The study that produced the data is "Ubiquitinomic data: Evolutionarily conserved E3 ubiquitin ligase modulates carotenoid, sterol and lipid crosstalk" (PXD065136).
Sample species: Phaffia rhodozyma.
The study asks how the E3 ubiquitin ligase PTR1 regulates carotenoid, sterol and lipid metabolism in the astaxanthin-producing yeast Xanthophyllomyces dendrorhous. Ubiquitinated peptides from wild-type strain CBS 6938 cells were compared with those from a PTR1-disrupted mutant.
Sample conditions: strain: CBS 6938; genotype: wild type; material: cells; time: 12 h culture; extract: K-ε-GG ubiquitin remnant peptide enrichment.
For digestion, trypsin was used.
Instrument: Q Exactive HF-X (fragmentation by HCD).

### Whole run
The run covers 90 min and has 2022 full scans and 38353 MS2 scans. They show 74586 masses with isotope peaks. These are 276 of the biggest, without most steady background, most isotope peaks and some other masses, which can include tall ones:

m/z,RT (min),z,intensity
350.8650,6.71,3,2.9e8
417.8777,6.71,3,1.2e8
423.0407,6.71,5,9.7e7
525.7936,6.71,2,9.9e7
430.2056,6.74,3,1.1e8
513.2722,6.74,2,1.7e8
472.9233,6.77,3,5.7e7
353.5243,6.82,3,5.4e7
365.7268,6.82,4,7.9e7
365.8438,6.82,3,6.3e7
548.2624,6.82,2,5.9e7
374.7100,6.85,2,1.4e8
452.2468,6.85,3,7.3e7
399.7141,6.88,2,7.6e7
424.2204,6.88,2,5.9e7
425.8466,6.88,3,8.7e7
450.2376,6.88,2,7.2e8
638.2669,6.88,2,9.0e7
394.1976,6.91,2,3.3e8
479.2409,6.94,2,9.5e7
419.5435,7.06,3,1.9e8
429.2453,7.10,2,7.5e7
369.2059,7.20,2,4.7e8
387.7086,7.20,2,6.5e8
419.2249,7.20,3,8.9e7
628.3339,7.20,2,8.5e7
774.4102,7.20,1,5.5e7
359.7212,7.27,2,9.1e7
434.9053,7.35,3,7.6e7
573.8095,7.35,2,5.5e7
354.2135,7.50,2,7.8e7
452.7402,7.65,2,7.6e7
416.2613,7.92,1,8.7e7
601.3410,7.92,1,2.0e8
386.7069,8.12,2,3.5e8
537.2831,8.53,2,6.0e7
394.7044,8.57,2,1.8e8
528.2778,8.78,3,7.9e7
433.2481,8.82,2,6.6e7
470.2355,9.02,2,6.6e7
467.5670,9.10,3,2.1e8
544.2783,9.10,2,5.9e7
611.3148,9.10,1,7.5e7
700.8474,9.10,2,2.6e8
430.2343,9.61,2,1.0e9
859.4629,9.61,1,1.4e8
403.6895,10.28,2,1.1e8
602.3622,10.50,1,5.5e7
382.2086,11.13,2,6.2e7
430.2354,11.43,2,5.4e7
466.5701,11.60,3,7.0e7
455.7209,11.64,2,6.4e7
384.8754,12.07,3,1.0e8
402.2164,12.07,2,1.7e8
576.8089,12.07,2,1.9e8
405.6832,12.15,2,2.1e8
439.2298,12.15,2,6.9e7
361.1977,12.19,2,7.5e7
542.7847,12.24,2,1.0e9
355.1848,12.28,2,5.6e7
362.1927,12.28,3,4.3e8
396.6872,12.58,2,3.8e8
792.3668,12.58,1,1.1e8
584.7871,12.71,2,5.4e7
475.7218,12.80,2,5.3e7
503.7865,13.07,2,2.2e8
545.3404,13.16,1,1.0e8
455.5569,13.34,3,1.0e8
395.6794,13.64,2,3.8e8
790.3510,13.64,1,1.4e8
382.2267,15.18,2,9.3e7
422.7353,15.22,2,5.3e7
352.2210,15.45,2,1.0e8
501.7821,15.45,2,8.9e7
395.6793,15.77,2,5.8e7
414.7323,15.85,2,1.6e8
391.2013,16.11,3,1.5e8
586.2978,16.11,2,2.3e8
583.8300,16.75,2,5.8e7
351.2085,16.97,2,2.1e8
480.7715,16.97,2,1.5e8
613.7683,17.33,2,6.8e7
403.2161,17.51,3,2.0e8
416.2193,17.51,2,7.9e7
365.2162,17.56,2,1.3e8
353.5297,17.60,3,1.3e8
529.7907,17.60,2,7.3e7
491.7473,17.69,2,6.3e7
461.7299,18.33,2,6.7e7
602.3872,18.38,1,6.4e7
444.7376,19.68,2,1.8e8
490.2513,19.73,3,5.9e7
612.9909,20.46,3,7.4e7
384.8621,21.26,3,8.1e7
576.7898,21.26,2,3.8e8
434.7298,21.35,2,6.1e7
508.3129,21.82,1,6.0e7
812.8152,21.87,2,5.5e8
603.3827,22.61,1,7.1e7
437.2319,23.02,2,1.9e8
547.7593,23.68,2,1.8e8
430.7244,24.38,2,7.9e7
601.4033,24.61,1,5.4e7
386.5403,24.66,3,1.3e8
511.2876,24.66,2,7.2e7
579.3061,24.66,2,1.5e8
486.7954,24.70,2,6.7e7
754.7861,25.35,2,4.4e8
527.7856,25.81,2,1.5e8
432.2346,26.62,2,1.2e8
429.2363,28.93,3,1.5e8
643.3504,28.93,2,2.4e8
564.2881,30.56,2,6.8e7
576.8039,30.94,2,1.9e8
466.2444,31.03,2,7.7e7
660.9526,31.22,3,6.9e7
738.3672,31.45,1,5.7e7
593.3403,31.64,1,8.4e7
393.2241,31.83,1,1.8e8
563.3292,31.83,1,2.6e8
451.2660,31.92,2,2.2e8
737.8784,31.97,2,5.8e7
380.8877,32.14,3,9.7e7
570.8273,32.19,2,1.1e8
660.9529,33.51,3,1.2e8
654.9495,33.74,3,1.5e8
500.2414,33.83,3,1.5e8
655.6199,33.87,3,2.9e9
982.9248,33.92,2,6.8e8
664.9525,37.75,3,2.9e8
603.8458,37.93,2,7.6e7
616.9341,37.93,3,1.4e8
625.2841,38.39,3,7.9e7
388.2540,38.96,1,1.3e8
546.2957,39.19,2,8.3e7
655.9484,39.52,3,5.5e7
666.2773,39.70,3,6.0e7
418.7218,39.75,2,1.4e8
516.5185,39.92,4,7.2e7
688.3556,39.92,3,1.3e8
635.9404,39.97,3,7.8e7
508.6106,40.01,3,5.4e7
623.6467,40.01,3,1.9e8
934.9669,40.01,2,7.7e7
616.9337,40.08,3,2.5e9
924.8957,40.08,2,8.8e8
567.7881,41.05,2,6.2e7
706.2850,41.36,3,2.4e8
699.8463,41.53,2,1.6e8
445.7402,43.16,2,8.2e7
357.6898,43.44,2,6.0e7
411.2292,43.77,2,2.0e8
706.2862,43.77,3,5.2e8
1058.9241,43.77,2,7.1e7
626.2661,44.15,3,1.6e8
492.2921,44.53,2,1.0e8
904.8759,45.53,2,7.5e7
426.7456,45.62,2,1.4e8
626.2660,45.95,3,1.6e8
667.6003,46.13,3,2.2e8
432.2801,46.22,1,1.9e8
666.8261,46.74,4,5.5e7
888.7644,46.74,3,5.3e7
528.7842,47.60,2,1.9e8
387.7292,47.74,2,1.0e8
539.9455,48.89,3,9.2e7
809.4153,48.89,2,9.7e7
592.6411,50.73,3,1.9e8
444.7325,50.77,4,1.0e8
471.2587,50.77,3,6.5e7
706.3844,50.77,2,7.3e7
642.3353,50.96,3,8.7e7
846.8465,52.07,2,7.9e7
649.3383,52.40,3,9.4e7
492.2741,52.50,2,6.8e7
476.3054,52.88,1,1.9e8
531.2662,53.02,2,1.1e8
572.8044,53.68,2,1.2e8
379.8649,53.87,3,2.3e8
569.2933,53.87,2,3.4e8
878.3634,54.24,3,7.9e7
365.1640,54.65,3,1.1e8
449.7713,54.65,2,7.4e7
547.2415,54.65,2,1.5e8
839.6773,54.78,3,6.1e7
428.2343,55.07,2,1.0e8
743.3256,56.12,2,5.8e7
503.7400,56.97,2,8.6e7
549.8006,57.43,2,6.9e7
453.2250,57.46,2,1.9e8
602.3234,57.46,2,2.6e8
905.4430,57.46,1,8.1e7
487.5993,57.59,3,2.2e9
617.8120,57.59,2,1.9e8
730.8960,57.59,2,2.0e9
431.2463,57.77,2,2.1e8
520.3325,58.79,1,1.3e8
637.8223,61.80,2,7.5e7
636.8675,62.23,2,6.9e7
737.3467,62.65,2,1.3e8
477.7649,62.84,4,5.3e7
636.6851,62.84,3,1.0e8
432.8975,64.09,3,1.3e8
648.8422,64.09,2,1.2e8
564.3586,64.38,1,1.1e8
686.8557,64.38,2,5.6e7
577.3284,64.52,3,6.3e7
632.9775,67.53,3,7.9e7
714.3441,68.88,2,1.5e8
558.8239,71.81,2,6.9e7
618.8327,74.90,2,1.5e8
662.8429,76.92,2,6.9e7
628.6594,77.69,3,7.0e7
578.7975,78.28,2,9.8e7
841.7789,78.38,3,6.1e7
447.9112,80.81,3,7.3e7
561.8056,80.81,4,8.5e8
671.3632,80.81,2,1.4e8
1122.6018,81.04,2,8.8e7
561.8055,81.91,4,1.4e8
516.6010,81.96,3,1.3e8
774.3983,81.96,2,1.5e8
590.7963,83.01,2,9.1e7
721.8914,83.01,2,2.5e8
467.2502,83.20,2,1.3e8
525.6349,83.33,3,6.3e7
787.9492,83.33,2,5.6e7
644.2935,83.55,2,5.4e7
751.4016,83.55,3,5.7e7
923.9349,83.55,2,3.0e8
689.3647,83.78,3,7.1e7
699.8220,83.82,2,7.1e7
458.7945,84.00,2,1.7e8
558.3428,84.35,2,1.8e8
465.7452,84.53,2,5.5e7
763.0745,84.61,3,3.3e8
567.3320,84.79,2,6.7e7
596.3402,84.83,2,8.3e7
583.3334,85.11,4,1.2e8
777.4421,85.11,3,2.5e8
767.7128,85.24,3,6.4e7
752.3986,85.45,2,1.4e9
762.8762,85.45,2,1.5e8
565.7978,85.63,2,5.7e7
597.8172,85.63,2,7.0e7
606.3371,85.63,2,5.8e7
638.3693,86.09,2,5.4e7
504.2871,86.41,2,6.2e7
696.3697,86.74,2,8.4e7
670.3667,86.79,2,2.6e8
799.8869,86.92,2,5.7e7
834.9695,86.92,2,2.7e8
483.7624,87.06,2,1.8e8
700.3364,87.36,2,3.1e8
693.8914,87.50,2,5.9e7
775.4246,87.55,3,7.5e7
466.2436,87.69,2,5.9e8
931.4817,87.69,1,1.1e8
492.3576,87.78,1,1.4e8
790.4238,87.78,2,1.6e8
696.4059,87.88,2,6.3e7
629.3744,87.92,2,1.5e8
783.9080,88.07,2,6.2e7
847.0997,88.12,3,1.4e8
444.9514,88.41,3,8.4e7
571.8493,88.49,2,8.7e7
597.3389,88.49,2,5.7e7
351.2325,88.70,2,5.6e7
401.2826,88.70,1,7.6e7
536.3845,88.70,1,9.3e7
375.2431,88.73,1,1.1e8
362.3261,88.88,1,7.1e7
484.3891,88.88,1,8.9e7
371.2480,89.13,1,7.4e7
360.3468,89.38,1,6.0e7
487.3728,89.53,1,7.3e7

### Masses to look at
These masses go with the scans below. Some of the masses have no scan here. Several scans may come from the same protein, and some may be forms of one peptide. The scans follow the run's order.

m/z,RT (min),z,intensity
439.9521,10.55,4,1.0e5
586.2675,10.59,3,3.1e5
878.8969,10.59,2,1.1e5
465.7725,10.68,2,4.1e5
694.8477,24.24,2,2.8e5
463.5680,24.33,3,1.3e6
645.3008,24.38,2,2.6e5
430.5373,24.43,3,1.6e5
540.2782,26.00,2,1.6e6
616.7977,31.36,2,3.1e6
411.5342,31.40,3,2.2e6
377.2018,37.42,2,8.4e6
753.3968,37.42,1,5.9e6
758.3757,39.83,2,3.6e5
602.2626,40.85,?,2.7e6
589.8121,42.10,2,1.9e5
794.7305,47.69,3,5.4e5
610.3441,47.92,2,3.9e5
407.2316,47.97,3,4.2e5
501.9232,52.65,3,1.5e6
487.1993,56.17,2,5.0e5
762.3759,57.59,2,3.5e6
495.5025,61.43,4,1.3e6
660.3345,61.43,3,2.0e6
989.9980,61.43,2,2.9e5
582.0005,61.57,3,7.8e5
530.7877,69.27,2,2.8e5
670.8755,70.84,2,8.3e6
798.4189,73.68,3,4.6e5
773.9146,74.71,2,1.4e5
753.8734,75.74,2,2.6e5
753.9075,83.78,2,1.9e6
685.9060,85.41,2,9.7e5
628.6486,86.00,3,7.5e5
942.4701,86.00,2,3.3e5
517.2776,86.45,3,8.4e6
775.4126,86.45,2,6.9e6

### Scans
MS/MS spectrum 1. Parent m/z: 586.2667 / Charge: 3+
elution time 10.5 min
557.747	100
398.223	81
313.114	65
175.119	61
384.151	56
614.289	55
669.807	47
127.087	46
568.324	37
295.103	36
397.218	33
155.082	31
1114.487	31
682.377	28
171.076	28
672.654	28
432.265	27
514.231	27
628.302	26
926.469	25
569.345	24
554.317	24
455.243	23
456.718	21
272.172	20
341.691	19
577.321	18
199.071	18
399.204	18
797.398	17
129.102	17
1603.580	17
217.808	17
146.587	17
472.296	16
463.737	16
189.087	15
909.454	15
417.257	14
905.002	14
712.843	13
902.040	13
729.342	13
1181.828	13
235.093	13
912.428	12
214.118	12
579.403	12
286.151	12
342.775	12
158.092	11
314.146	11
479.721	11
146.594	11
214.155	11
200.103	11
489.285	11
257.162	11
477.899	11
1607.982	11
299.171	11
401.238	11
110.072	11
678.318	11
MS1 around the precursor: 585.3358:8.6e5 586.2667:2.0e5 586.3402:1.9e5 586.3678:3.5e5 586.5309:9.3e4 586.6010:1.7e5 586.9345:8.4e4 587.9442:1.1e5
Match: ESNAQISDDDGAHK(gg)R
Est. probability: 99%
Not ruled out: none in contention
Source protein: Ring finger protein (A0A0F7SJC1, Phaffia rhodozyma)
Peak assignments: {"175.119": "y1", "417.257": "y2", "554.317": "y3", "682.377": "y5", "341.691": "y5^2", "797.398": "y6", "399.204": "y6^2", "912.428": "y7", "456.718": "y7^2", "514.231": "y8^2", "1114.487": "y9", "557.747": "y9^2", "614.289": "y10^2", "678.318": "y11^2", "158.092": "y1-NH3", "669.807": "y11-NH3^2", "199.071": "b2-H2O", "313.114": "b3-H2O", "384.151": "b4-H2O", "189.087": "a2", "200.103": "int. AQ", "314.146": "int. NAQ", "110.072": "immonium H"}

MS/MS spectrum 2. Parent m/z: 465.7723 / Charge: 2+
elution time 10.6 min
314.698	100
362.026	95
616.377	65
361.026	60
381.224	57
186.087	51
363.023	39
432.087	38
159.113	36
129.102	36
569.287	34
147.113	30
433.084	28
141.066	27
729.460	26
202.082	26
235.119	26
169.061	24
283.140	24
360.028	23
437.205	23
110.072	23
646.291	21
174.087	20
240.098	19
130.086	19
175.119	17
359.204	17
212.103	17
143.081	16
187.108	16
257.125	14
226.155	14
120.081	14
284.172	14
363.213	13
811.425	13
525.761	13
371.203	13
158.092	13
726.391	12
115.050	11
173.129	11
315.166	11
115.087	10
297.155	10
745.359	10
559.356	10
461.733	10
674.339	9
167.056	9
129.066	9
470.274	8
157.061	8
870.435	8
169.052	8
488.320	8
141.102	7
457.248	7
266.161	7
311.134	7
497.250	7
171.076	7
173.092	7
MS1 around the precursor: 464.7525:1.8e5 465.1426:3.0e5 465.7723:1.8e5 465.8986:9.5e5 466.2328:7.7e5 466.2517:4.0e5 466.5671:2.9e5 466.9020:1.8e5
Match: NSLGAK(gg)VK
Est. probability: 99%
Not ruled out: none in contention
Source protein: Ring finger protein (A0A0F7SJC1, Phaffia rhodozyma)
Peak assignments: {"147.113": "y1", "488.320": "y3", "559.356": "y4", "616.377": "y5", "729.460": "y6", "202.082": "b2", "315.166": "b3", "129.102": "y1-H2O", "130.086": "y1-NH3", "297.155": "b3-H2O", "174.087": "a2"}

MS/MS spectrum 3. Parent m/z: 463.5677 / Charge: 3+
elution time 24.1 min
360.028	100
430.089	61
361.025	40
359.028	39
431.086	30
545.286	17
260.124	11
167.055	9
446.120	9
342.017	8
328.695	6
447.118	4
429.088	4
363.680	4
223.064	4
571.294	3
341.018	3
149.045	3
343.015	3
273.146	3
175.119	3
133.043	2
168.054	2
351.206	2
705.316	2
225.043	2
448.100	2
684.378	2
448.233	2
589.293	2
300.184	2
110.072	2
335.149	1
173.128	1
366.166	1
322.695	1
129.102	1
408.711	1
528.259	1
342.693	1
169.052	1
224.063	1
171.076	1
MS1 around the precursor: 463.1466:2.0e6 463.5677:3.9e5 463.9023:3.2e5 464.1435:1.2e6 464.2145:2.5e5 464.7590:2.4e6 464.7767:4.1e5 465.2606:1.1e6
Match: RGK(gg)DLC(cam)PLC(cam)R
Est. probability: 90%
Not ruled out: none in contention
Source protein: Ring finger protein (A0A0F7SJC1, Phaffia rhodozyma)
Peak assignments: {"175.119": "y1", "335.149": "y2", "448.233": "y3", "545.286": "y4", "273.146": "y4^2", "705.316": "y5", "571.294": "b4", "684.378": "b5", "342.693": "b5^2", "528.259": "y4-NH3", "133.043": "immonium C(cam)"}

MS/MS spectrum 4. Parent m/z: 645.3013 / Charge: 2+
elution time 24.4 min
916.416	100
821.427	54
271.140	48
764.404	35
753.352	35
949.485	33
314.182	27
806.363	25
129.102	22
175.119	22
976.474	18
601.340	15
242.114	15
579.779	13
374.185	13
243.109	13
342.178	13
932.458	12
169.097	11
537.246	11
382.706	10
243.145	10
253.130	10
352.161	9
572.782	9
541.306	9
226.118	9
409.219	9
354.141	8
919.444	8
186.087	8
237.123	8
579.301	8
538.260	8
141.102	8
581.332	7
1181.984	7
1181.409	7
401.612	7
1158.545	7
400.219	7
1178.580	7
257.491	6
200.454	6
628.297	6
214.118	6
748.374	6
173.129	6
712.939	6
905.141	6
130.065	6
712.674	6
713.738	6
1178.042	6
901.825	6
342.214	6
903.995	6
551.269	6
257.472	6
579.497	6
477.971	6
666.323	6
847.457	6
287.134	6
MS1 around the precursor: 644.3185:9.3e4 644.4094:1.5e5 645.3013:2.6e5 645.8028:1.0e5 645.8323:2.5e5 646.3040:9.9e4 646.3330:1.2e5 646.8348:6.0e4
Match: MK(gg)YSQEYAR
Est. probability: 99%
Not ruled out: none in contention
Source protein: Ring finger protein (A0A0F7SJC1, Phaffia rhodozyma)
Peak assignments: {"175.119": "y1", "409.219": "y3", "538.260": "y4", "666.323": "y5", "753.352": "y6", "916.416": "y7", "1158.545": "y8", "579.779": "y8^2", "374.185": "b2", "537.246": "b3"}

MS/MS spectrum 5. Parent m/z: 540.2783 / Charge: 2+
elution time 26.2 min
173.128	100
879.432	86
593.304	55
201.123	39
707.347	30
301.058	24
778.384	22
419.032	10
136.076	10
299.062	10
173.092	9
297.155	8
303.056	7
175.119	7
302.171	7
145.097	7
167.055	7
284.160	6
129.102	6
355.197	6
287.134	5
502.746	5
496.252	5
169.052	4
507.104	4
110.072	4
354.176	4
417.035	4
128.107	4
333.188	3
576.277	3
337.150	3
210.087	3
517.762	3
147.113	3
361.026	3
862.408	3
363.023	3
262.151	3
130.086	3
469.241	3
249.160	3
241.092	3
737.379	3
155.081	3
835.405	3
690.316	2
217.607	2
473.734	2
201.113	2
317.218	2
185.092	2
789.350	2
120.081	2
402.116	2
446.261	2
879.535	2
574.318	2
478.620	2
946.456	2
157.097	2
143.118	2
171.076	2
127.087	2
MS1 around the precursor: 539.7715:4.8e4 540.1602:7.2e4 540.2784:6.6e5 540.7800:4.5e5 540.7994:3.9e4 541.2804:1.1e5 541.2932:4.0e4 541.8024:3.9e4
Match: TVTANPYASR
Est. probability: 99%
Not ruled out: none in contention
Source protein: Protein transport protein sec16 (A0A0F7SEA6, Phaffia rhodozyma)
Peak assignments: {"175.119": "y1", "262.151": "y2", "333.188": "y3", "496.252": "y4", "593.304": "y5", "297.155": "y5^2", "707.347": "y6", "354.176": "y6^2", "778.384": "y7", "879.432": "y8", "201.123": "b2", "302.171": "b3", "576.277": "y5-NH3", "690.316": "y6-NH3", "862.408": "y8-NH3", "284.160": "b3-H2O", "355.197": "b4-H2O", "469.241": "b5-H2O", "173.128": "a2", "145.097": "int. TA-CO", "155.081": "int. TA-H2O", "173.092": "int. TA", "287.134": "int. TAN", "136.076": "immonium Y"}

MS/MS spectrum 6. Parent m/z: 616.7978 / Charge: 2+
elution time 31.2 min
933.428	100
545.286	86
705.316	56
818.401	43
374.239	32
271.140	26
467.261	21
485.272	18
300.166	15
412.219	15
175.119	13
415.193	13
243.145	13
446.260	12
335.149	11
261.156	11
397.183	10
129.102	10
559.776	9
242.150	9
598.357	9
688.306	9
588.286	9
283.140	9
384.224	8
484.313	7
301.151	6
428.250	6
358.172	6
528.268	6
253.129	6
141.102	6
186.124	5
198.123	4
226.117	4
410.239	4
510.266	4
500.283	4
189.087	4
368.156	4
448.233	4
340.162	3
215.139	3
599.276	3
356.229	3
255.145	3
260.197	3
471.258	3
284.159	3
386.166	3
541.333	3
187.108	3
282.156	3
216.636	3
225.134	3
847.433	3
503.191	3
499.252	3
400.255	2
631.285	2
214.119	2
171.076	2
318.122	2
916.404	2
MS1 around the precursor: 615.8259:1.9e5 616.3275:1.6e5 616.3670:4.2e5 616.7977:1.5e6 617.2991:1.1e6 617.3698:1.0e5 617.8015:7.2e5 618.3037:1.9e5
Against scan 3, the neutral mass is about 156.10 Da lighter. The peaks in common include scan 3's y1, y2, y3, y4 and y5. Shifted by that mass: that scan's b4 to 415.193 (b3 here).
Match: GK(gg)DLC(cam)PLC(cam)R
Est. probability: 99%
Not ruled out: none in contention
Source protein: Ring finger protein (A0A0F7SJC1, Phaffia rhodozyma)
Peak assignments: {"175.119": "y1", "335.149": "y2", "448.233": "y3", "545.286": "y4", "705.316": "y5", "818.401": "y6", "933.428": "y7", "588.286": "y8^2", "300.166": "b2", "415.193": "b3", "688.306": "b5", "318.122": "y2-NH3", "916.404": "y7-NH3", "282.156": "b2-H2O", "283.140": "b2-NH3", "397.183": "b3-H2O", "510.266": "b4-H2O", "358.172": "int. K(gg)D", "471.258": "int. K(gg)DL", "631.285": "int. K(gg)DLC(cam)"}

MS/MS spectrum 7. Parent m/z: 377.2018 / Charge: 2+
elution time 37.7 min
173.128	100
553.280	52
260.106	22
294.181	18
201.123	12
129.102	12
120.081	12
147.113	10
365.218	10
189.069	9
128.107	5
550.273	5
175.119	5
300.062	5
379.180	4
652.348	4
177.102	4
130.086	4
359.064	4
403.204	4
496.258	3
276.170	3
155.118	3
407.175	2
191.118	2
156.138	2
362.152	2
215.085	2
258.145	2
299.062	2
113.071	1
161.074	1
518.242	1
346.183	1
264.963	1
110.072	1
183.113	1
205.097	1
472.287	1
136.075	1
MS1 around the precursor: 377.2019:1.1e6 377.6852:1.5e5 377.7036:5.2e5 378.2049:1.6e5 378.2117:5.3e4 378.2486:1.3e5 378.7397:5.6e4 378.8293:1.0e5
Match: TVGMAFK
Est. probability: 99%
Not ruled out: none in contention
Source protein: glycine--tRNA ligase (A0A0F7SJR8, Phaffia rhodozyma)
Peak assignments: {"147.113": "y1", "294.181": "y2", "365.218": "y3", "496.258": "y4", "553.280": "y5", "652.348": "y6", "201.123": "b2", "258.145": "b3", "129.102": "y1-H2O", "130.086": "y1-NH3", "276.170": "y2-H2O", "183.113": "b2-H2O", "173.128": "a2", "161.074": "int. GM-CO", "189.069": "int. GM", "260.106": "int. GMA", "407.175": "int. GMAF", "120.081": "immonium F"}

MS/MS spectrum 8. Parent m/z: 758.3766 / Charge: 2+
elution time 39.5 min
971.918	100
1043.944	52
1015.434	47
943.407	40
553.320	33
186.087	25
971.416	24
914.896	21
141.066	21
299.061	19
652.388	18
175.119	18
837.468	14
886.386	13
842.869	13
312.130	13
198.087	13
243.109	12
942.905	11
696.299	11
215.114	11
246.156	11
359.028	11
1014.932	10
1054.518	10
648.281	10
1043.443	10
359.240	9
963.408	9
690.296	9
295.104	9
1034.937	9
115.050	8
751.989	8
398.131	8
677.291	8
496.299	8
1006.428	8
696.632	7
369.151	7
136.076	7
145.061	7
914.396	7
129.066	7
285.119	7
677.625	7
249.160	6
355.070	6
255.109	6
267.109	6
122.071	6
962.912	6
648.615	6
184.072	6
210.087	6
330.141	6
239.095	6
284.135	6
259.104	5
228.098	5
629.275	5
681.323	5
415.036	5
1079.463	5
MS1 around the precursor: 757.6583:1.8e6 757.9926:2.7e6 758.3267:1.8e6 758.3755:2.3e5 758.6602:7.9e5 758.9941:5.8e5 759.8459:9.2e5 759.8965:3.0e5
Match: YLNASFSSAEK(gg)GK
Est. probability: 40%
Not ruled out: YLNASFSSAEKGK(gg) - 20%
Too few site-determining ions to place the modification firmly.
Source protein: Ring finger protein (A0A0F7SJC1, Phaffia rhodozyma), if the peptide is right
Peak assignments (first sequence): {"1054.518": "y9", "249.160": "a2", "136.076": "immonium Y"}

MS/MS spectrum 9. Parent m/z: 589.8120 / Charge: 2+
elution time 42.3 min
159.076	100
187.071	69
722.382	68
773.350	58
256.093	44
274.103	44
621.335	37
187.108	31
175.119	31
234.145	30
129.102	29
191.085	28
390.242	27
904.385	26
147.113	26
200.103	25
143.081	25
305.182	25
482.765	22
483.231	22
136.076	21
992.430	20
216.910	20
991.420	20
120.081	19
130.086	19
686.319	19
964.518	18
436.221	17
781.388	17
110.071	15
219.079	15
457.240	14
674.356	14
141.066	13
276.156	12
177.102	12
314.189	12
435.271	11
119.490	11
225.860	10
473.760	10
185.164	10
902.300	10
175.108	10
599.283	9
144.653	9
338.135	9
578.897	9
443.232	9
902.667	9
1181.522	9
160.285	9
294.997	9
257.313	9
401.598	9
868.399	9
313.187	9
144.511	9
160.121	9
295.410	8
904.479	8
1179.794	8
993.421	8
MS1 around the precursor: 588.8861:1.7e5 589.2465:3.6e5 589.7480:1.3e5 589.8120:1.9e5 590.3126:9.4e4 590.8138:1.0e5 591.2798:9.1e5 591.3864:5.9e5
Match: DVK(gg)TGEIFR
Est. probability: 80%
Not ruled out: none in contention
Source protein: glycine--tRNA ligase (A0A0F7SJR8, Phaffia rhodozyma), if the peptide is right
Peak assignments: {"175.119": "y1", "435.271": "y3", "621.335": "y5", "722.382": "y6", "964.518": "y7", "482.765": "y7^2", "457.240": "b3", "473.760": "y7-H2O^2", "187.108": "a2", "120.081": "immonium F"}
Another precursor seems to contribute: DASMSSYMASK, 2+, precursor 589.25. Ions: y1 147.113, b2 187.071, y2 234.145, b3 274.103, y3 305.182, y4 436.221, y5 599.283, y6 686.319, y7 773.350, y8 904.385, y9 991.420

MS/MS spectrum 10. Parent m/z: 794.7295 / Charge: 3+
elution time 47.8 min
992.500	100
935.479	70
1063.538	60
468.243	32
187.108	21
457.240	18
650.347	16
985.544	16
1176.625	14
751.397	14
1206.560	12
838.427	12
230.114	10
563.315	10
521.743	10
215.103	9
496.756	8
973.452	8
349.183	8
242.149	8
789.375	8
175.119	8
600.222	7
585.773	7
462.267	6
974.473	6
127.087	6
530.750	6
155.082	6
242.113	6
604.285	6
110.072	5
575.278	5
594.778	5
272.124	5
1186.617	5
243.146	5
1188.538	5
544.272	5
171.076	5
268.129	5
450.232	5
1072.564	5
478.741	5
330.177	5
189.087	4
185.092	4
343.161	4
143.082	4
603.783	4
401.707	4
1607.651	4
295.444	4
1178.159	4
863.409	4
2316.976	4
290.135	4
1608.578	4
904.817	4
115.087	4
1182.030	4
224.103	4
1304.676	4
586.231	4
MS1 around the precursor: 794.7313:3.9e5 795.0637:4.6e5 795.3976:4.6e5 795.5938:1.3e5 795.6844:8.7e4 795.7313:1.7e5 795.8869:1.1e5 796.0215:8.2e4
Match: DVK(gg)SSSASTTQLAGPSTSTLSSR
Est. probability: 99%
Not ruled out: none in contention
Source protein: HLH transcription factor EBF/Olf-1 and related DNA binding proteins (A0A0F7SPP8, Phaffia rhodozyma)
Peak assignments: {"175.119": "y1", "349.183": "y3", "462.267": "y4", "563.315": "y5", "650.347": "y6", "751.397": "y7", "838.427": "y8", "935.479": "y9", "468.243": "y9^2", "992.500": "y10", "496.756": "y10^2", "1063.538": "y11", "1176.625": "y12", "1304.676": "y13", "215.103": "b2", "457.240": "b3", "544.272": "b4", "789.375": "b7", "1206.560": "b11", "603.783": "b11^2", "530.750": "b10-H2O^2", "1188.538": "b11-H2O", "594.778": "b11-H2O^2", "187.108": "a2", "127.087": "int. GP-CO", "155.082": "int. GP", "171.076": "int. ST-H2O", "185.092": "int. PS", "189.087": "int. ST", "224.103": "int. GPS-H2O", "230.114": "int. TQ", "242.113": "int. GPS", "242.149": "int. QL", "272.124": "int. STT-H2O", "290.135": "int. STT", "330.177": "int. K(gg)S", "343.161": "int. GPST", "604.285": "b11^2 13C"}

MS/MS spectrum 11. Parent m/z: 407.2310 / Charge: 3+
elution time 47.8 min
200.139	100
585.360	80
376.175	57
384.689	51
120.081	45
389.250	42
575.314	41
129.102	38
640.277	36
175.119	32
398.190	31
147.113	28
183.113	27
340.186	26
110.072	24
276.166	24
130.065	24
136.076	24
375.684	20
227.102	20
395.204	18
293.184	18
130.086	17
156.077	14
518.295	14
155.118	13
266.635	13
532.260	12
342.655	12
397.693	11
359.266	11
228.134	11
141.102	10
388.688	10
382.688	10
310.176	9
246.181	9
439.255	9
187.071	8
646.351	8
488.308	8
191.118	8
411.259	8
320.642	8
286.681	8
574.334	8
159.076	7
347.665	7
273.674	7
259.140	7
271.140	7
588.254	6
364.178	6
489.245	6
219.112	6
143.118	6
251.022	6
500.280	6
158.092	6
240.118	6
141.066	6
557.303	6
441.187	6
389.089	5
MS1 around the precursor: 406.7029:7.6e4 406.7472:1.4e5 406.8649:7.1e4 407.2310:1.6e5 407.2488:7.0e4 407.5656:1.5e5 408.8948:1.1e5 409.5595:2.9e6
Match: LK(gg)AFAGELTR
Est. probability: 95%
Not ruled out: none in contention
Source protein: Ring finger protein (A0A0F7SJC1, Phaffia rhodozyma)
Peak assignments: {"175.119": "y1", "276.166": "y2", "389.250": "y3", "518.295": "y4", "575.314": "y5", "646.351": "y6", "574.334": "b4", "158.092": "y1-NH3", "259.140": "y2-NH3", "500.280": "y4-H2O", "557.303": "b4-NH3", "120.081": "immonium F"}

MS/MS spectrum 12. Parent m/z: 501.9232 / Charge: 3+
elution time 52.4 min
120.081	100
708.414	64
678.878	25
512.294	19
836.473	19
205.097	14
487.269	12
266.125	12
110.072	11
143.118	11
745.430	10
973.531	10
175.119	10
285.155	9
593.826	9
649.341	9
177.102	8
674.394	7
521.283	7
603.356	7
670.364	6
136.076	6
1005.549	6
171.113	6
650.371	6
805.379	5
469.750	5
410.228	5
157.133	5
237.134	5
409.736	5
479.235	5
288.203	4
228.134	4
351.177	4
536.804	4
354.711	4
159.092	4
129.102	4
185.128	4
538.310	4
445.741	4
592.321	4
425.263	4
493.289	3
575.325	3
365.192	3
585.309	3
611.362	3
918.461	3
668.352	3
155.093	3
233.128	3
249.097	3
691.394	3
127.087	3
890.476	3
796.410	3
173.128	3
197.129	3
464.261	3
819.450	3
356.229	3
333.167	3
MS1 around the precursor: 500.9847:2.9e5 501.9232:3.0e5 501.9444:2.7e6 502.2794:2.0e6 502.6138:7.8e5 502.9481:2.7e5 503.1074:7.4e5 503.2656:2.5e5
Match: AVQTWLDDTGK(gg)R
Est. probability: 90%
Not ruled out: none in contention
Source protein: Ring finger protein (A0A0F7SJC1, Phaffia rhodozyma)
Peak assignments: {"175.119": "y1", "575.325": "y4", "805.379": "y6", "918.461": "y7", "171.113": "b2", "143.118": "a2", "159.092": "immonium W"}
Another precursor seems to contribute: FGLNVHQPVSHLR, 3+, precursor 501.94. Ions: b2 205.097, y2 288.203, y3 425.263, y4 512.294, y5 611.362, b6 668.352, y6 708.414, b7 796.410, y7 836.473, y8 973.531

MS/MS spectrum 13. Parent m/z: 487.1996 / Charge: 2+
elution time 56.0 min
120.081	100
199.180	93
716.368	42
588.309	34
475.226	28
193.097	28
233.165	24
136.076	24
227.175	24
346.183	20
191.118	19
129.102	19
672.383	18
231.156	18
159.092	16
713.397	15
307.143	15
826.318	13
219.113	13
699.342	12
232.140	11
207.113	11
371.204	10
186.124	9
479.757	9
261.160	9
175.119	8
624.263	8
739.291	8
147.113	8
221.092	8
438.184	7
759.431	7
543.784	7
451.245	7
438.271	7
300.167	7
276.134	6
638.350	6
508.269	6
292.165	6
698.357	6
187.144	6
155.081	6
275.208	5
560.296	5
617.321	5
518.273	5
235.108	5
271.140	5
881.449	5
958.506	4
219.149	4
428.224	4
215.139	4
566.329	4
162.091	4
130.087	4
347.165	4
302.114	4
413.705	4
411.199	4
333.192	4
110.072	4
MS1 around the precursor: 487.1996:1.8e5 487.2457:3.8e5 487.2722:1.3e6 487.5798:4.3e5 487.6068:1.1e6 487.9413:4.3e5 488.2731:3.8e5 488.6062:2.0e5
Match: FSDWMC(cam)K
Est. probability: 99%
Not ruled out: none in contention
Source protein: glycine--tRNA ligase (A0A0F7SJR8, Phaffia rhodozyma)
Peak assignments: {"147.113": "y1", "307.143": "y2", "438.184": "y3", "624.263": "y4", "739.291": "y5", "826.318": "y6", "235.108": "b2", "129.102": "y1-H2O", "130.087": "y1-NH3", "207.113": "a2", "120.081": "immonium F", "159.092": "immonium W"}

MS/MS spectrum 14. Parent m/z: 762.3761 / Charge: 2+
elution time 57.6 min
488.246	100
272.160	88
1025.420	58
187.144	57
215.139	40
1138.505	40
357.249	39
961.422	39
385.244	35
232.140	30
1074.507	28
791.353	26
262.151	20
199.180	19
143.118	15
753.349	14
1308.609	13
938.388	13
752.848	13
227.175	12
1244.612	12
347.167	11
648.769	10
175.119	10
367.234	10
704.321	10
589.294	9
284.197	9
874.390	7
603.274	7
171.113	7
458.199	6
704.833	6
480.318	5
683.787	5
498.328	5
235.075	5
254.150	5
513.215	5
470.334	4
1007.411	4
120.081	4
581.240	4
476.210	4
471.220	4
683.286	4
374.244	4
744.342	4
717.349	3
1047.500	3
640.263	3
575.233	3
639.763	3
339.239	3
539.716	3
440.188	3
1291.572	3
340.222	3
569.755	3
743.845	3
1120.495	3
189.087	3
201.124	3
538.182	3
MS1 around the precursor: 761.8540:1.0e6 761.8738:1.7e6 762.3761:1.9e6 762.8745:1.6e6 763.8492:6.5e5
Match: no peptide assigned

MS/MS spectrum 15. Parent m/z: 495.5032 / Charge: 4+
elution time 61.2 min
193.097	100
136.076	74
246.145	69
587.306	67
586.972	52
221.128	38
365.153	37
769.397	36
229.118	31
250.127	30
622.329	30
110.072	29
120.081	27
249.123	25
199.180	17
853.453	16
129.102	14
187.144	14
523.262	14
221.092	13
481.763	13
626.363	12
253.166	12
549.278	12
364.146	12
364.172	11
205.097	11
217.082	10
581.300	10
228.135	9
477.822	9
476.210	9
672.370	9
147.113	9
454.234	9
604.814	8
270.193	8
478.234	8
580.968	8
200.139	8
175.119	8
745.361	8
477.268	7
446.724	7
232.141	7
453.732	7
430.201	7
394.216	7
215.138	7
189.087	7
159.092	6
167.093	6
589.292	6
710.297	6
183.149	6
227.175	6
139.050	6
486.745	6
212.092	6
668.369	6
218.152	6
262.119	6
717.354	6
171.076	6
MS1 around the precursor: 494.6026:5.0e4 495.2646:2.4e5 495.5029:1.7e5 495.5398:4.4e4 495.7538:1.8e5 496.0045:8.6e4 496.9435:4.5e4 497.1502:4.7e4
Match: GYLRPETAQGHFVNFSR
Est. probability: 99%
Not ruled out: none in contention
Source protein: glycine--tRNA ligase (A0A0F7SJR8, Phaffia rhodozyma)
Peak assignments: {"175.119": "y1", "523.262": "y4", "622.329": "y5", "769.397": "y6", "453.732": "y7^2", "745.361": "y13^2", "549.278": "y14^3", "586.972": "y15^3", "221.092": "b2", "193.097": "a2", "110.072": "immonium H", "120.081": "immonium F", "136.076": "immonium Y", "587.306": "y15^3 13C"}

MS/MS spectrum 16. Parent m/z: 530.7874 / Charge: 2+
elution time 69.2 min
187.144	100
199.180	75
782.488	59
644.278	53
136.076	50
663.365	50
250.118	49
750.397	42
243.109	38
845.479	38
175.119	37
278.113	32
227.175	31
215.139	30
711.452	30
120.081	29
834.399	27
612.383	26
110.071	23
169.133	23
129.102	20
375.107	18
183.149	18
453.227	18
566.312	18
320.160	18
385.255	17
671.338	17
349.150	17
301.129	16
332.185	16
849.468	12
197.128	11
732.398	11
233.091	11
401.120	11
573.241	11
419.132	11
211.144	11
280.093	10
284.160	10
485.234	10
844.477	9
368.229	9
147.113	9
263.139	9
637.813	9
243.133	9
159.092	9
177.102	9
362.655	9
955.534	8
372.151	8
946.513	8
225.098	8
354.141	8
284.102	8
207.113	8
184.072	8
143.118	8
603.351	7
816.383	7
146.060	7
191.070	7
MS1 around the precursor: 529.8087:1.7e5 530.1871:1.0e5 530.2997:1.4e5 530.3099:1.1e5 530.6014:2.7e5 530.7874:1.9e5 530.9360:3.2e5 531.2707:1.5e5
Match: ILYSVLEHS
Est. probability: 99%
Not ruled out: none in contention
Source protein: glycine--tRNA ligase (A0A0F7SJR8, Phaffia rhodozyma)
Peak assignments: {"243.109": "y2", "372.151": "y3", "485.234": "y4", "671.338": "y6", "834.399": "y7", "227.175": "b2", "955.534": "b8", "225.098": "y2-H2O", "354.141": "y3-H2O", "816.383": "y7-H2O", "199.180": "a2", "110.071": "immonium H", "136.076": "immonium Y"}

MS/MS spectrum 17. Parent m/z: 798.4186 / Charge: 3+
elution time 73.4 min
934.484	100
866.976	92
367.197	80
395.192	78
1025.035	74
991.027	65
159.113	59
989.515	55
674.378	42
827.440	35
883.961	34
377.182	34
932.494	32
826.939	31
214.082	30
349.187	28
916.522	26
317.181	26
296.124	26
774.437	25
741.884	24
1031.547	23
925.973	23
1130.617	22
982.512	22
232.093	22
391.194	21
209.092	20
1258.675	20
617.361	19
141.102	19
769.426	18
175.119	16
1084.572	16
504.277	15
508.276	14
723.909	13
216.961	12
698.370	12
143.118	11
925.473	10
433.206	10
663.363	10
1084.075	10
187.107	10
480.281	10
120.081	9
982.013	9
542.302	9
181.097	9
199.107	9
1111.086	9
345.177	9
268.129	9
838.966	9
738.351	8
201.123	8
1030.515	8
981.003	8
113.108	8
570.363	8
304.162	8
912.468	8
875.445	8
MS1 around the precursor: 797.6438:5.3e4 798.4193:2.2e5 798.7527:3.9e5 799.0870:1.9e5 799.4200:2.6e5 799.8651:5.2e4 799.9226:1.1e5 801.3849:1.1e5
Match: EPSVITNGLSHQVDGK(gg)ILSER
Est. probability: 98%
Not ruled out: none in contention
Source protein: Ring finger protein (A0A0F7SJC1, Phaffia rhodozyma)
Peak assignments: {"175.119": "y1", "304.162": "y2", "391.194": "y3", "504.277": "y4", "617.361": "y5", "916.522": "y7", "1031.547": "y8", "1130.617": "y9", "1258.675": "y10", "698.370": "y11^2", "741.884": "y12^2", "826.939": "y14^2", "883.961": "y15^2", "934.484": "y16^2", "991.027": "y17^2", "1084.075": "y19^2", "875.445": "y15-NH3^2", "925.473": "y16-H2O^2", "925.973": "y16-NH3^2", "982.013": "y17-H2O^2", "982.512": "y17-NH3^2", "209.092": "b2-H2O", "296.124": "b3-H2O", "395.192": "b4-H2O", "508.276": "b5-H2O", "199.107": "a2", "159.113": "int. SV-CO", "187.107": "int. SV", "201.123": "int. LS", "827.440": "y14^2 13C", "1084.572": "y19^2 13C"}

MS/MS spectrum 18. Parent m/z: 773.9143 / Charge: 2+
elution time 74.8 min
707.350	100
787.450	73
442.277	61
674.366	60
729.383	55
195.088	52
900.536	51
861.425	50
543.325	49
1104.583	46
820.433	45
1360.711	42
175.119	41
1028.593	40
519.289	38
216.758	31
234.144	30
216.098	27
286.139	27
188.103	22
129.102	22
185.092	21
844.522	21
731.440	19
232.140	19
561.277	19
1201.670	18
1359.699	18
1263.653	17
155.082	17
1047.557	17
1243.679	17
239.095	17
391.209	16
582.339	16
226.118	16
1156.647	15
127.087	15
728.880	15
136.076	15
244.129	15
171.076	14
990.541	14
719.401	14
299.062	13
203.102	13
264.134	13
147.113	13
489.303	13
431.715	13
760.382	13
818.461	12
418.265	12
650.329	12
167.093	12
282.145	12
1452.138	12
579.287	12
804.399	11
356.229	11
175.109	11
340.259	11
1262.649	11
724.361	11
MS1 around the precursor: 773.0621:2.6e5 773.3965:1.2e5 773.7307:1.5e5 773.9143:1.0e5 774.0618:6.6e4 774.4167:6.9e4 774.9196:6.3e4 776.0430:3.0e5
Match: TTTSQQLLMTPIGR
Est. probability: 99%
Not ruled out: none in contention
Source protein: HLH transcription factor EBF/Olf-1 and related DNA binding proteins (A0A0F7SPP8, Phaffia rhodozyma)
Peak assignments: {"175.119": "y1", "232.140": "y2", "442.277": "y4", "543.325": "y5", "674.366": "y6", "787.450": "y7", "900.536": "y8", "1028.593": "y9", "1156.647": "y10", "1243.679": "y11", "203.102": "b2", "760.382": "b7", "185.092": "b2-H2O", "286.139": "b3-H2O", "175.109": "a2"}

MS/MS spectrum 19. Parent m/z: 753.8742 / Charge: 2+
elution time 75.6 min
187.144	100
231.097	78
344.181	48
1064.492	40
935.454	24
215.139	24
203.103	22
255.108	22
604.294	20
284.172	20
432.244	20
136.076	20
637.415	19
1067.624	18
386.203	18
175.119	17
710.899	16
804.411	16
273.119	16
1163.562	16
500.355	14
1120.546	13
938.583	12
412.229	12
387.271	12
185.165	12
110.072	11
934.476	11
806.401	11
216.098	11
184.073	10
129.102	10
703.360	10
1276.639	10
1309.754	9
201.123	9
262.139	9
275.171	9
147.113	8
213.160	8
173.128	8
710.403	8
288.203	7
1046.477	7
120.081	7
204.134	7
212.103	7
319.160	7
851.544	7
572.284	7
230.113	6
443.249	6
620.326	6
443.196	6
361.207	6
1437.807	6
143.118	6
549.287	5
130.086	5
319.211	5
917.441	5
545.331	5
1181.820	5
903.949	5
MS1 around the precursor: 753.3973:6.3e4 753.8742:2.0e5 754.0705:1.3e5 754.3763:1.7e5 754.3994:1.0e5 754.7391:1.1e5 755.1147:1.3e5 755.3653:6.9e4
Match: TELVEMTVGDAVDK
Est. probability: 99%
Not ruled out: none in contention
Source protein: glycine--tRNA ligase (A0A0F7SJR8, Phaffia rhodozyma)
Peak assignments: {"147.113": "y1", "262.139": "y2", "361.207": "y3", "432.244": "y4", "604.294": "y6", "703.360": "y7", "804.411": "y8", "935.454": "y9", "1064.492": "y10", "1163.562": "y11", "1276.639": "y12", "231.097": "b2", "344.181": "b3", "443.249": "b4", "129.102": "y1-H2O", "130.086": "y1-NH3", "917.441": "y9-H2O", "1046.477": "y10-H2O", "203.103": "a2"}

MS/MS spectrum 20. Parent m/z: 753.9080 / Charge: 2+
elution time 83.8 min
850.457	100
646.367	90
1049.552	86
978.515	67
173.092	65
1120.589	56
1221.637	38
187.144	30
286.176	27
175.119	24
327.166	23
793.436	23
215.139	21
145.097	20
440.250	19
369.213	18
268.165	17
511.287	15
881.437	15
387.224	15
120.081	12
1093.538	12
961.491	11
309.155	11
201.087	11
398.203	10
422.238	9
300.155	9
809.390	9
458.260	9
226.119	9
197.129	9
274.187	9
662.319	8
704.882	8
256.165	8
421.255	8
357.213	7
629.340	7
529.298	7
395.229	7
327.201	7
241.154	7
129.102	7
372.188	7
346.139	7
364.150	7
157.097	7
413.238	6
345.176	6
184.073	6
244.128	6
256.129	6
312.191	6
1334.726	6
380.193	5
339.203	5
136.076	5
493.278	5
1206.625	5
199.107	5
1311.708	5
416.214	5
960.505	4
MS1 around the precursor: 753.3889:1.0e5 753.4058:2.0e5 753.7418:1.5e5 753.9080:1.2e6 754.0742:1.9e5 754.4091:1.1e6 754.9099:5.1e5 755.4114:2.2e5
Match: TALTAAQGFPQFVR
Est. probability: 99%
Not ruled out: none in contention
Source protein: Ring finger protein (A0A0F7SJC1, Phaffia rhodozyma)
Peak assignments: {"175.119": "y1", "274.187": "y2", "421.255": "y3", "646.367": "y5", "793.436": "y6", "850.457": "y7", "978.515": "y8", "1049.552": "y9", "1120.589": "y10", "1221.637": "y11", "1334.726": "y12", "173.092": "b2", "286.176": "b3", "387.224": "b4", "458.260": "b5", "529.298": "b6", "629.340": "y5-NH3", "961.491": "y8-NH3", "268.165": "b3-H2O", "369.213": "b4-H2O", "440.250": "b5-H2O", "511.287": "b6-H2O", "145.097": "a2", "187.144": "int. LT-CO", "197.129": "int. LT-H2O", "215.139": "int. LT", "226.119": "int. PQ", "244.128": "int. TAA", "357.213": "int. ALTA", "372.188": "int. TAAQ", "120.081": "immonium F"}

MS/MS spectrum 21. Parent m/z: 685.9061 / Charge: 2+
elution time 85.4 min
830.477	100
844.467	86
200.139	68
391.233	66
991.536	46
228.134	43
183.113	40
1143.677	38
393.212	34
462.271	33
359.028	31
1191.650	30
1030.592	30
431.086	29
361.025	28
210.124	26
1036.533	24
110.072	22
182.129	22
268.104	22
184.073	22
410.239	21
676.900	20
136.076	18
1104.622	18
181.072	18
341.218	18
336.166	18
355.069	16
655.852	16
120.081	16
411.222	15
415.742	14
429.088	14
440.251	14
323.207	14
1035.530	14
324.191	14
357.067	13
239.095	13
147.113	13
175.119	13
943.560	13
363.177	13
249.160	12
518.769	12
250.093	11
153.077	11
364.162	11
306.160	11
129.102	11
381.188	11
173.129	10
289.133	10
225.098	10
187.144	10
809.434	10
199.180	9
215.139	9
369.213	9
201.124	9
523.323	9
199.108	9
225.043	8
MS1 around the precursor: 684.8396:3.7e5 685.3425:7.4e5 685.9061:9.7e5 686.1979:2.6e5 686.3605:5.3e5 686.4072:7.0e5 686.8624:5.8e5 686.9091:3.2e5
Match: QVLSLPTAVAPFK
Est. probability: 99%
Not ruled out: none in contention
Source protein: glycine--tRNA ligase (A0A0F7SJR8, Phaffia rhodozyma)
Peak assignments: {"147.113": "y1", "391.233": "y3", "462.271": "y4", "830.477": "y8", "415.742": "y8^2", "943.560": "y9", "1030.592": "y10", "1143.677": "y11", "228.134": "b2", "341.218": "b3", "129.102": "y1-H2O", "210.124": "b2-H2O", "323.207": "b3-H2O", "324.191": "b3-NH3", "410.239": "b4-H2O", "411.222": "b4-NH3", "523.323": "b5-H2O", "200.139": "a2", "676.900": "p-H2O^2", "173.129": "int. LS-CO", "183.113": "int. LS-H2O", "199.108": "int. PT", "201.124": "int. LS", "369.213": "int. PTAV", "440.251": "int. PTAVA", "120.081": "immonium F"}

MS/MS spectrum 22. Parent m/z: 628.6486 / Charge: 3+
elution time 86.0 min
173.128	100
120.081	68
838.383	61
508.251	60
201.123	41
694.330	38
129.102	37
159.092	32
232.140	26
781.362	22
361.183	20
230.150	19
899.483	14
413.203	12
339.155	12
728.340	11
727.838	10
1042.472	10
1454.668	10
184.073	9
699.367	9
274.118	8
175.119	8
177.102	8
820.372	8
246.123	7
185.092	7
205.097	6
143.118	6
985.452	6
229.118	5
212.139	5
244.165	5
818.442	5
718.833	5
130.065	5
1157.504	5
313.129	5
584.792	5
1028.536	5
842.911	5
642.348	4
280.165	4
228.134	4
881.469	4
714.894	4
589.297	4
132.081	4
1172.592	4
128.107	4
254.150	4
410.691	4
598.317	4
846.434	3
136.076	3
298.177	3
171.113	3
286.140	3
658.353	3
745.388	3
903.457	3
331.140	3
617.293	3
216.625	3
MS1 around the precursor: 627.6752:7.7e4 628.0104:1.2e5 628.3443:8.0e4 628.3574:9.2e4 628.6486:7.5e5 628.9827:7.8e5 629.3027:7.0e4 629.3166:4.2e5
Match: TVTKPSLDGFGSWFEGR
Est. probability: 99%
Not ruled out: none in contention
Source protein: Protein transport protein sec16 (A0A0F7SEA6, Phaffia rhodozyma)
Peak assignments: {"175.119": "y1", "232.140": "y2", "361.183": "y3", "508.251": "y4", "694.330": "y5", "781.362": "y6", "838.383": "y7", "985.452": "y8", "1042.472": "y9", "1157.504": "y10", "1454.668": "y13", "727.838": "y13^2", "201.123": "b2", "899.483": "b9", "339.155": "y5-NH3^2", "820.372": "y7-H2O", "410.691": "y7-H2O^2", "718.833": "y13-H2O^2", "881.469": "b9-H2O", "1028.536": "b10-H2O", "1172.592": "b12-H2O", "173.128": "a2", "177.102": "int. GF-CO", "185.092": "int. PS", "205.097": "int. GF", "212.139": "int. TK-H2O", "229.118": "int. LD", "230.150": "int. TK", "246.123": "int. SW-CO", "274.118": "int. SW", "280.165": "int. PSL-H2O", "286.140": "int. LDG", "298.177": "int. PSL", "313.129": "int. GSW-H2O", "331.140": "int. GSW", "413.203": "int. PSLD", "617.293": "int. PSLDGF", "120.081": "immonium F", "159.092": "immonium W", "728.340": "y13^2 13C"}

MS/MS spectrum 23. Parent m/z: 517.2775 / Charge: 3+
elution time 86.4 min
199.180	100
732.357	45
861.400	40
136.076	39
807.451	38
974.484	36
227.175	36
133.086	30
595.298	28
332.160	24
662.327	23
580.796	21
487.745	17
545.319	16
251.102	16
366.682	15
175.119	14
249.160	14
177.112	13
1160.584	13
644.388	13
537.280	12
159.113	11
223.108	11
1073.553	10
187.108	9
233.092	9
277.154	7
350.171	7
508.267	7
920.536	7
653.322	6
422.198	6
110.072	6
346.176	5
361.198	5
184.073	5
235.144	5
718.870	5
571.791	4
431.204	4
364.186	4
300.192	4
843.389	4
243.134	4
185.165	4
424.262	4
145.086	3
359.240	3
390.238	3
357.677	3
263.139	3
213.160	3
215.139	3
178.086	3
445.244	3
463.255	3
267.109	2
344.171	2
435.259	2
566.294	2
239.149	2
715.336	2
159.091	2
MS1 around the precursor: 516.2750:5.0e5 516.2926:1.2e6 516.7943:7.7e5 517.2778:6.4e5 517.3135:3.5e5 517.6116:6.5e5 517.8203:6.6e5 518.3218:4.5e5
Relative to scan 16, this peptide measures about 489.25 Da heavier. Recurring here: scan 16's b2. Shifted by that mass: that scan's y2 to 732.357 (y5 here), y3 to 861.400 (y6 here), y4 to 974.484 (y7 here), y6 to 1160.584 (y9 here).
Match: ILYSVLEHSFWR
Est. probability: 99%
Not ruled out: none in contention
Source protein: glycine--tRNA ligase (A0A0F7SJR8, Phaffia rhodozyma)
Peak assignments: {"175.119": "y1", "361.198": "y2", "508.267": "y3", "595.298": "y4", "732.357": "y5", "366.682": "y5^2", "861.400": "y6", "431.204": "y6^2", "974.484": "y7", "487.745": "y7^2", "1073.553": "y8", "537.280": "y8^2", "1160.584": "y9", "580.796": "y9^2", "662.327": "y10^2", "718.870": "y11^2", "227.175": "b2", "390.238": "b3", "344.171": "y2-NH3", "715.336": "y5-NH3", "357.677": "y5-H2O^2", "843.389": "y6-H2O", "422.198": "y6-H2O^2", "571.791": "y9-H2O^2", "653.322": "y10-H2O^2", "199.180": "a2", "159.113": "int. SV-CO", "185.165": "int. VL-CO", "187.108": "int. SV", "213.160": "int. VL", "215.139": "int. LE-CO", "223.108": "int. YS-CO", "233.092": "int. YS-H2O", "243.134": "int. LE", "249.160": "int. LY-CO", "251.102": "int. YS", "267.109": "int. EH", "277.154": "int. LY", "300.192": "int. SVL", "332.160": "int. YSV-H2O", "346.176": "int. LYS-H2O", "350.171": "int. YSV", "364.186": "int. LYS", "463.255": "int. LYSV", "110.072": "immonium H", "136.076": "immonium Y", "159.091": "immonium W"}

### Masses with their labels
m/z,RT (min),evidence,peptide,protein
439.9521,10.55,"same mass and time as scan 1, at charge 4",ESNAQISDDDGAHK(gg)R,Ring finger protein (A0A0F7SJC1)
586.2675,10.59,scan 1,ESNAQISDDDGAHK(gg)R,Ring finger protein (A0A0F7SJC1)
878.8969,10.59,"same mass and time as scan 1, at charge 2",ESNAQISDDDGAHK(gg)R,Ring finger protein (A0A0F7SJC1)
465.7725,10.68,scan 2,NSLGAK(gg)VK,Ring finger protein (A0A0F7SJC1)
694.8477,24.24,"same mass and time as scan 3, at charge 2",RGK(gg)DLC(cam)PLC(cam)R,Ring finger protein (A0A0F7SJC1)
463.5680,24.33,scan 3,RGK(gg)DLC(cam)PLC(cam)R,Ring finger protein (A0A0F7SJC1)
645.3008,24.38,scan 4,MK(gg)YSQEYAR,Ring finger protein (A0A0F7SJC1)
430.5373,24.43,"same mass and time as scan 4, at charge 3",MK(gg)YSQEYAR,Ring finger protein (A0A0F7SJC1)
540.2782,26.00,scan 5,TVTANPYASR,Protein transport protein sec16 (A0A0F7SEA6)
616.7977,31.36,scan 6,GK(gg)DLC(cam)PLC(cam)R,Ring finger protein (A0A0F7SJC1)
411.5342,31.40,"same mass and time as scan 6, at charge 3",GK(gg)DLC(cam)PLC(cam)R,Ring finger protein (A0A0F7SJC1)
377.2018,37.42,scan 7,TVGMAFK,glycine--tRNA ligase (A0A0F7SJR8)
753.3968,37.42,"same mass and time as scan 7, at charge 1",TVGMAFK,glycine--tRNA ligase (A0A0F7SJR8)
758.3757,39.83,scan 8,YLNASFSSAEK(gg)GK (only a guess),"Ring finger protein (A0A0F7SJC1), if the peptide is right"
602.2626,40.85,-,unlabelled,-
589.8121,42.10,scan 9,DVK(gg)TGEIFR (uncertain),"glycine--tRNA ligase (A0A0F7SJR8), if the peptide is right"
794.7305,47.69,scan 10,DVK(gg)SSSASTTQLAGPSTSTLSSR,HLH transcription factor EBF/Olf-1 and related DNA binding proteins (A0A0F7SPP8)
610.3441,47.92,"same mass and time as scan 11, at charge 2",LK(gg)AFAGELTR,Ring finger protein (A0A0F7SJC1)
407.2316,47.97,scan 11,LK(gg)AFAGELTR,Ring finger protein (A0A0F7SJC1)
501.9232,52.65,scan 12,AVQTWLDDTGK(gg)R,Ring finger protein (A0A0F7SJC1)
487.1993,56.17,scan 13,FSDWMC(cam)K,glycine--tRNA ligase (A0A0F7SJR8)
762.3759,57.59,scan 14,unlabelled,-
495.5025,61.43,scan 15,GYLRPETAQGHFVNFSR,glycine--tRNA ligase (A0A0F7SJR8)
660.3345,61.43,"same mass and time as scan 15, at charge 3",GYLRPETAQGHFVNFSR,glycine--tRNA ligase (A0A0F7SJR8)
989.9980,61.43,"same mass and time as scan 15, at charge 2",GYLRPETAQGHFVNFSR,glycine--tRNA ligase (A0A0F7SJR8)
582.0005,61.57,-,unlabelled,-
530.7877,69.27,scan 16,ILYSVLEHS,glycine--tRNA ligase (A0A0F7SJR8)
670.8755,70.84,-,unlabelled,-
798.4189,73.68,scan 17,EPSVITNGLSHQVDGK(gg)ILSER,Ring finger protein (A0A0F7SJC1)
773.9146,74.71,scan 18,TTTSQQLLMTPIGR,HLH transcription factor EBF/Olf-1 and related DNA binding proteins (A0A0F7SPP8)
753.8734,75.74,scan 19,TELVEMTVGDAVDK,glycine--tRNA ligase (A0A0F7SJR8)
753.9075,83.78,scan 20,TALTAAQGFPQFVR,Ring finger protein (A0A0F7SJC1)
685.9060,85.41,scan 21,QVLSLPTAVAPFK,glycine--tRNA ligase (A0A0F7SJR8)
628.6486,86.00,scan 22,TVTKPSLDGFGSWFEGR,Protein transport protein sec16 (A0A0F7SEA6)
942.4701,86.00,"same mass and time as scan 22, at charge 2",TVTKPSLDGFGSWFEGR,Protein transport protein sec16 (A0A0F7SEA6)
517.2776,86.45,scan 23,ILYSVLEHSFWR,glycine--tRNA ligase (A0A0F7SJR8)
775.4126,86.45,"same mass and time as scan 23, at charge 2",ILYSVLEHSFWR,glycine--tRNA ligase (A0A0F7SJR8)

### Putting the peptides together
- Scans 1, 2, 3, 4, 6, 11, 12, 17 and 20: 9 peptides of Ring finger protein (A0A0F7SJC1, Phaffia rhodozyma). These scans cover residues 1-9, 148-174, 526-546, 612-619, 667-676, 729-742 and 817-826 of its 882 residues. Scan 8 may belong here too.
- Scans 5 and 22: 2 peptides of Protein transport protein sec16 (A0A0F7SEA6, Phaffia rhodozyma). These scans cover residues 270-279 and 1052-1068 of its 1421 residues.
- Scans 7, 13, 15, 16, 19, 21 and 23: 7 peptides of glycine--tRNA ligase (A0A0F7SJR8, Phaffia rhodozyma). These scans cover residues 90-96, 215-231, 307-320, 425-431, 506-517 and 525-537 of its 653 residues. Scan 9 may belong here too.
- Scans 10 and 18: 2 peptides of HLH transcription factor EBF/Olf-1 and related DNA binding proteins (A0A0F7SPP8, Phaffia rhodozyma). These scans cover residues 514-527 and 1353-1375 of its 1451 residues.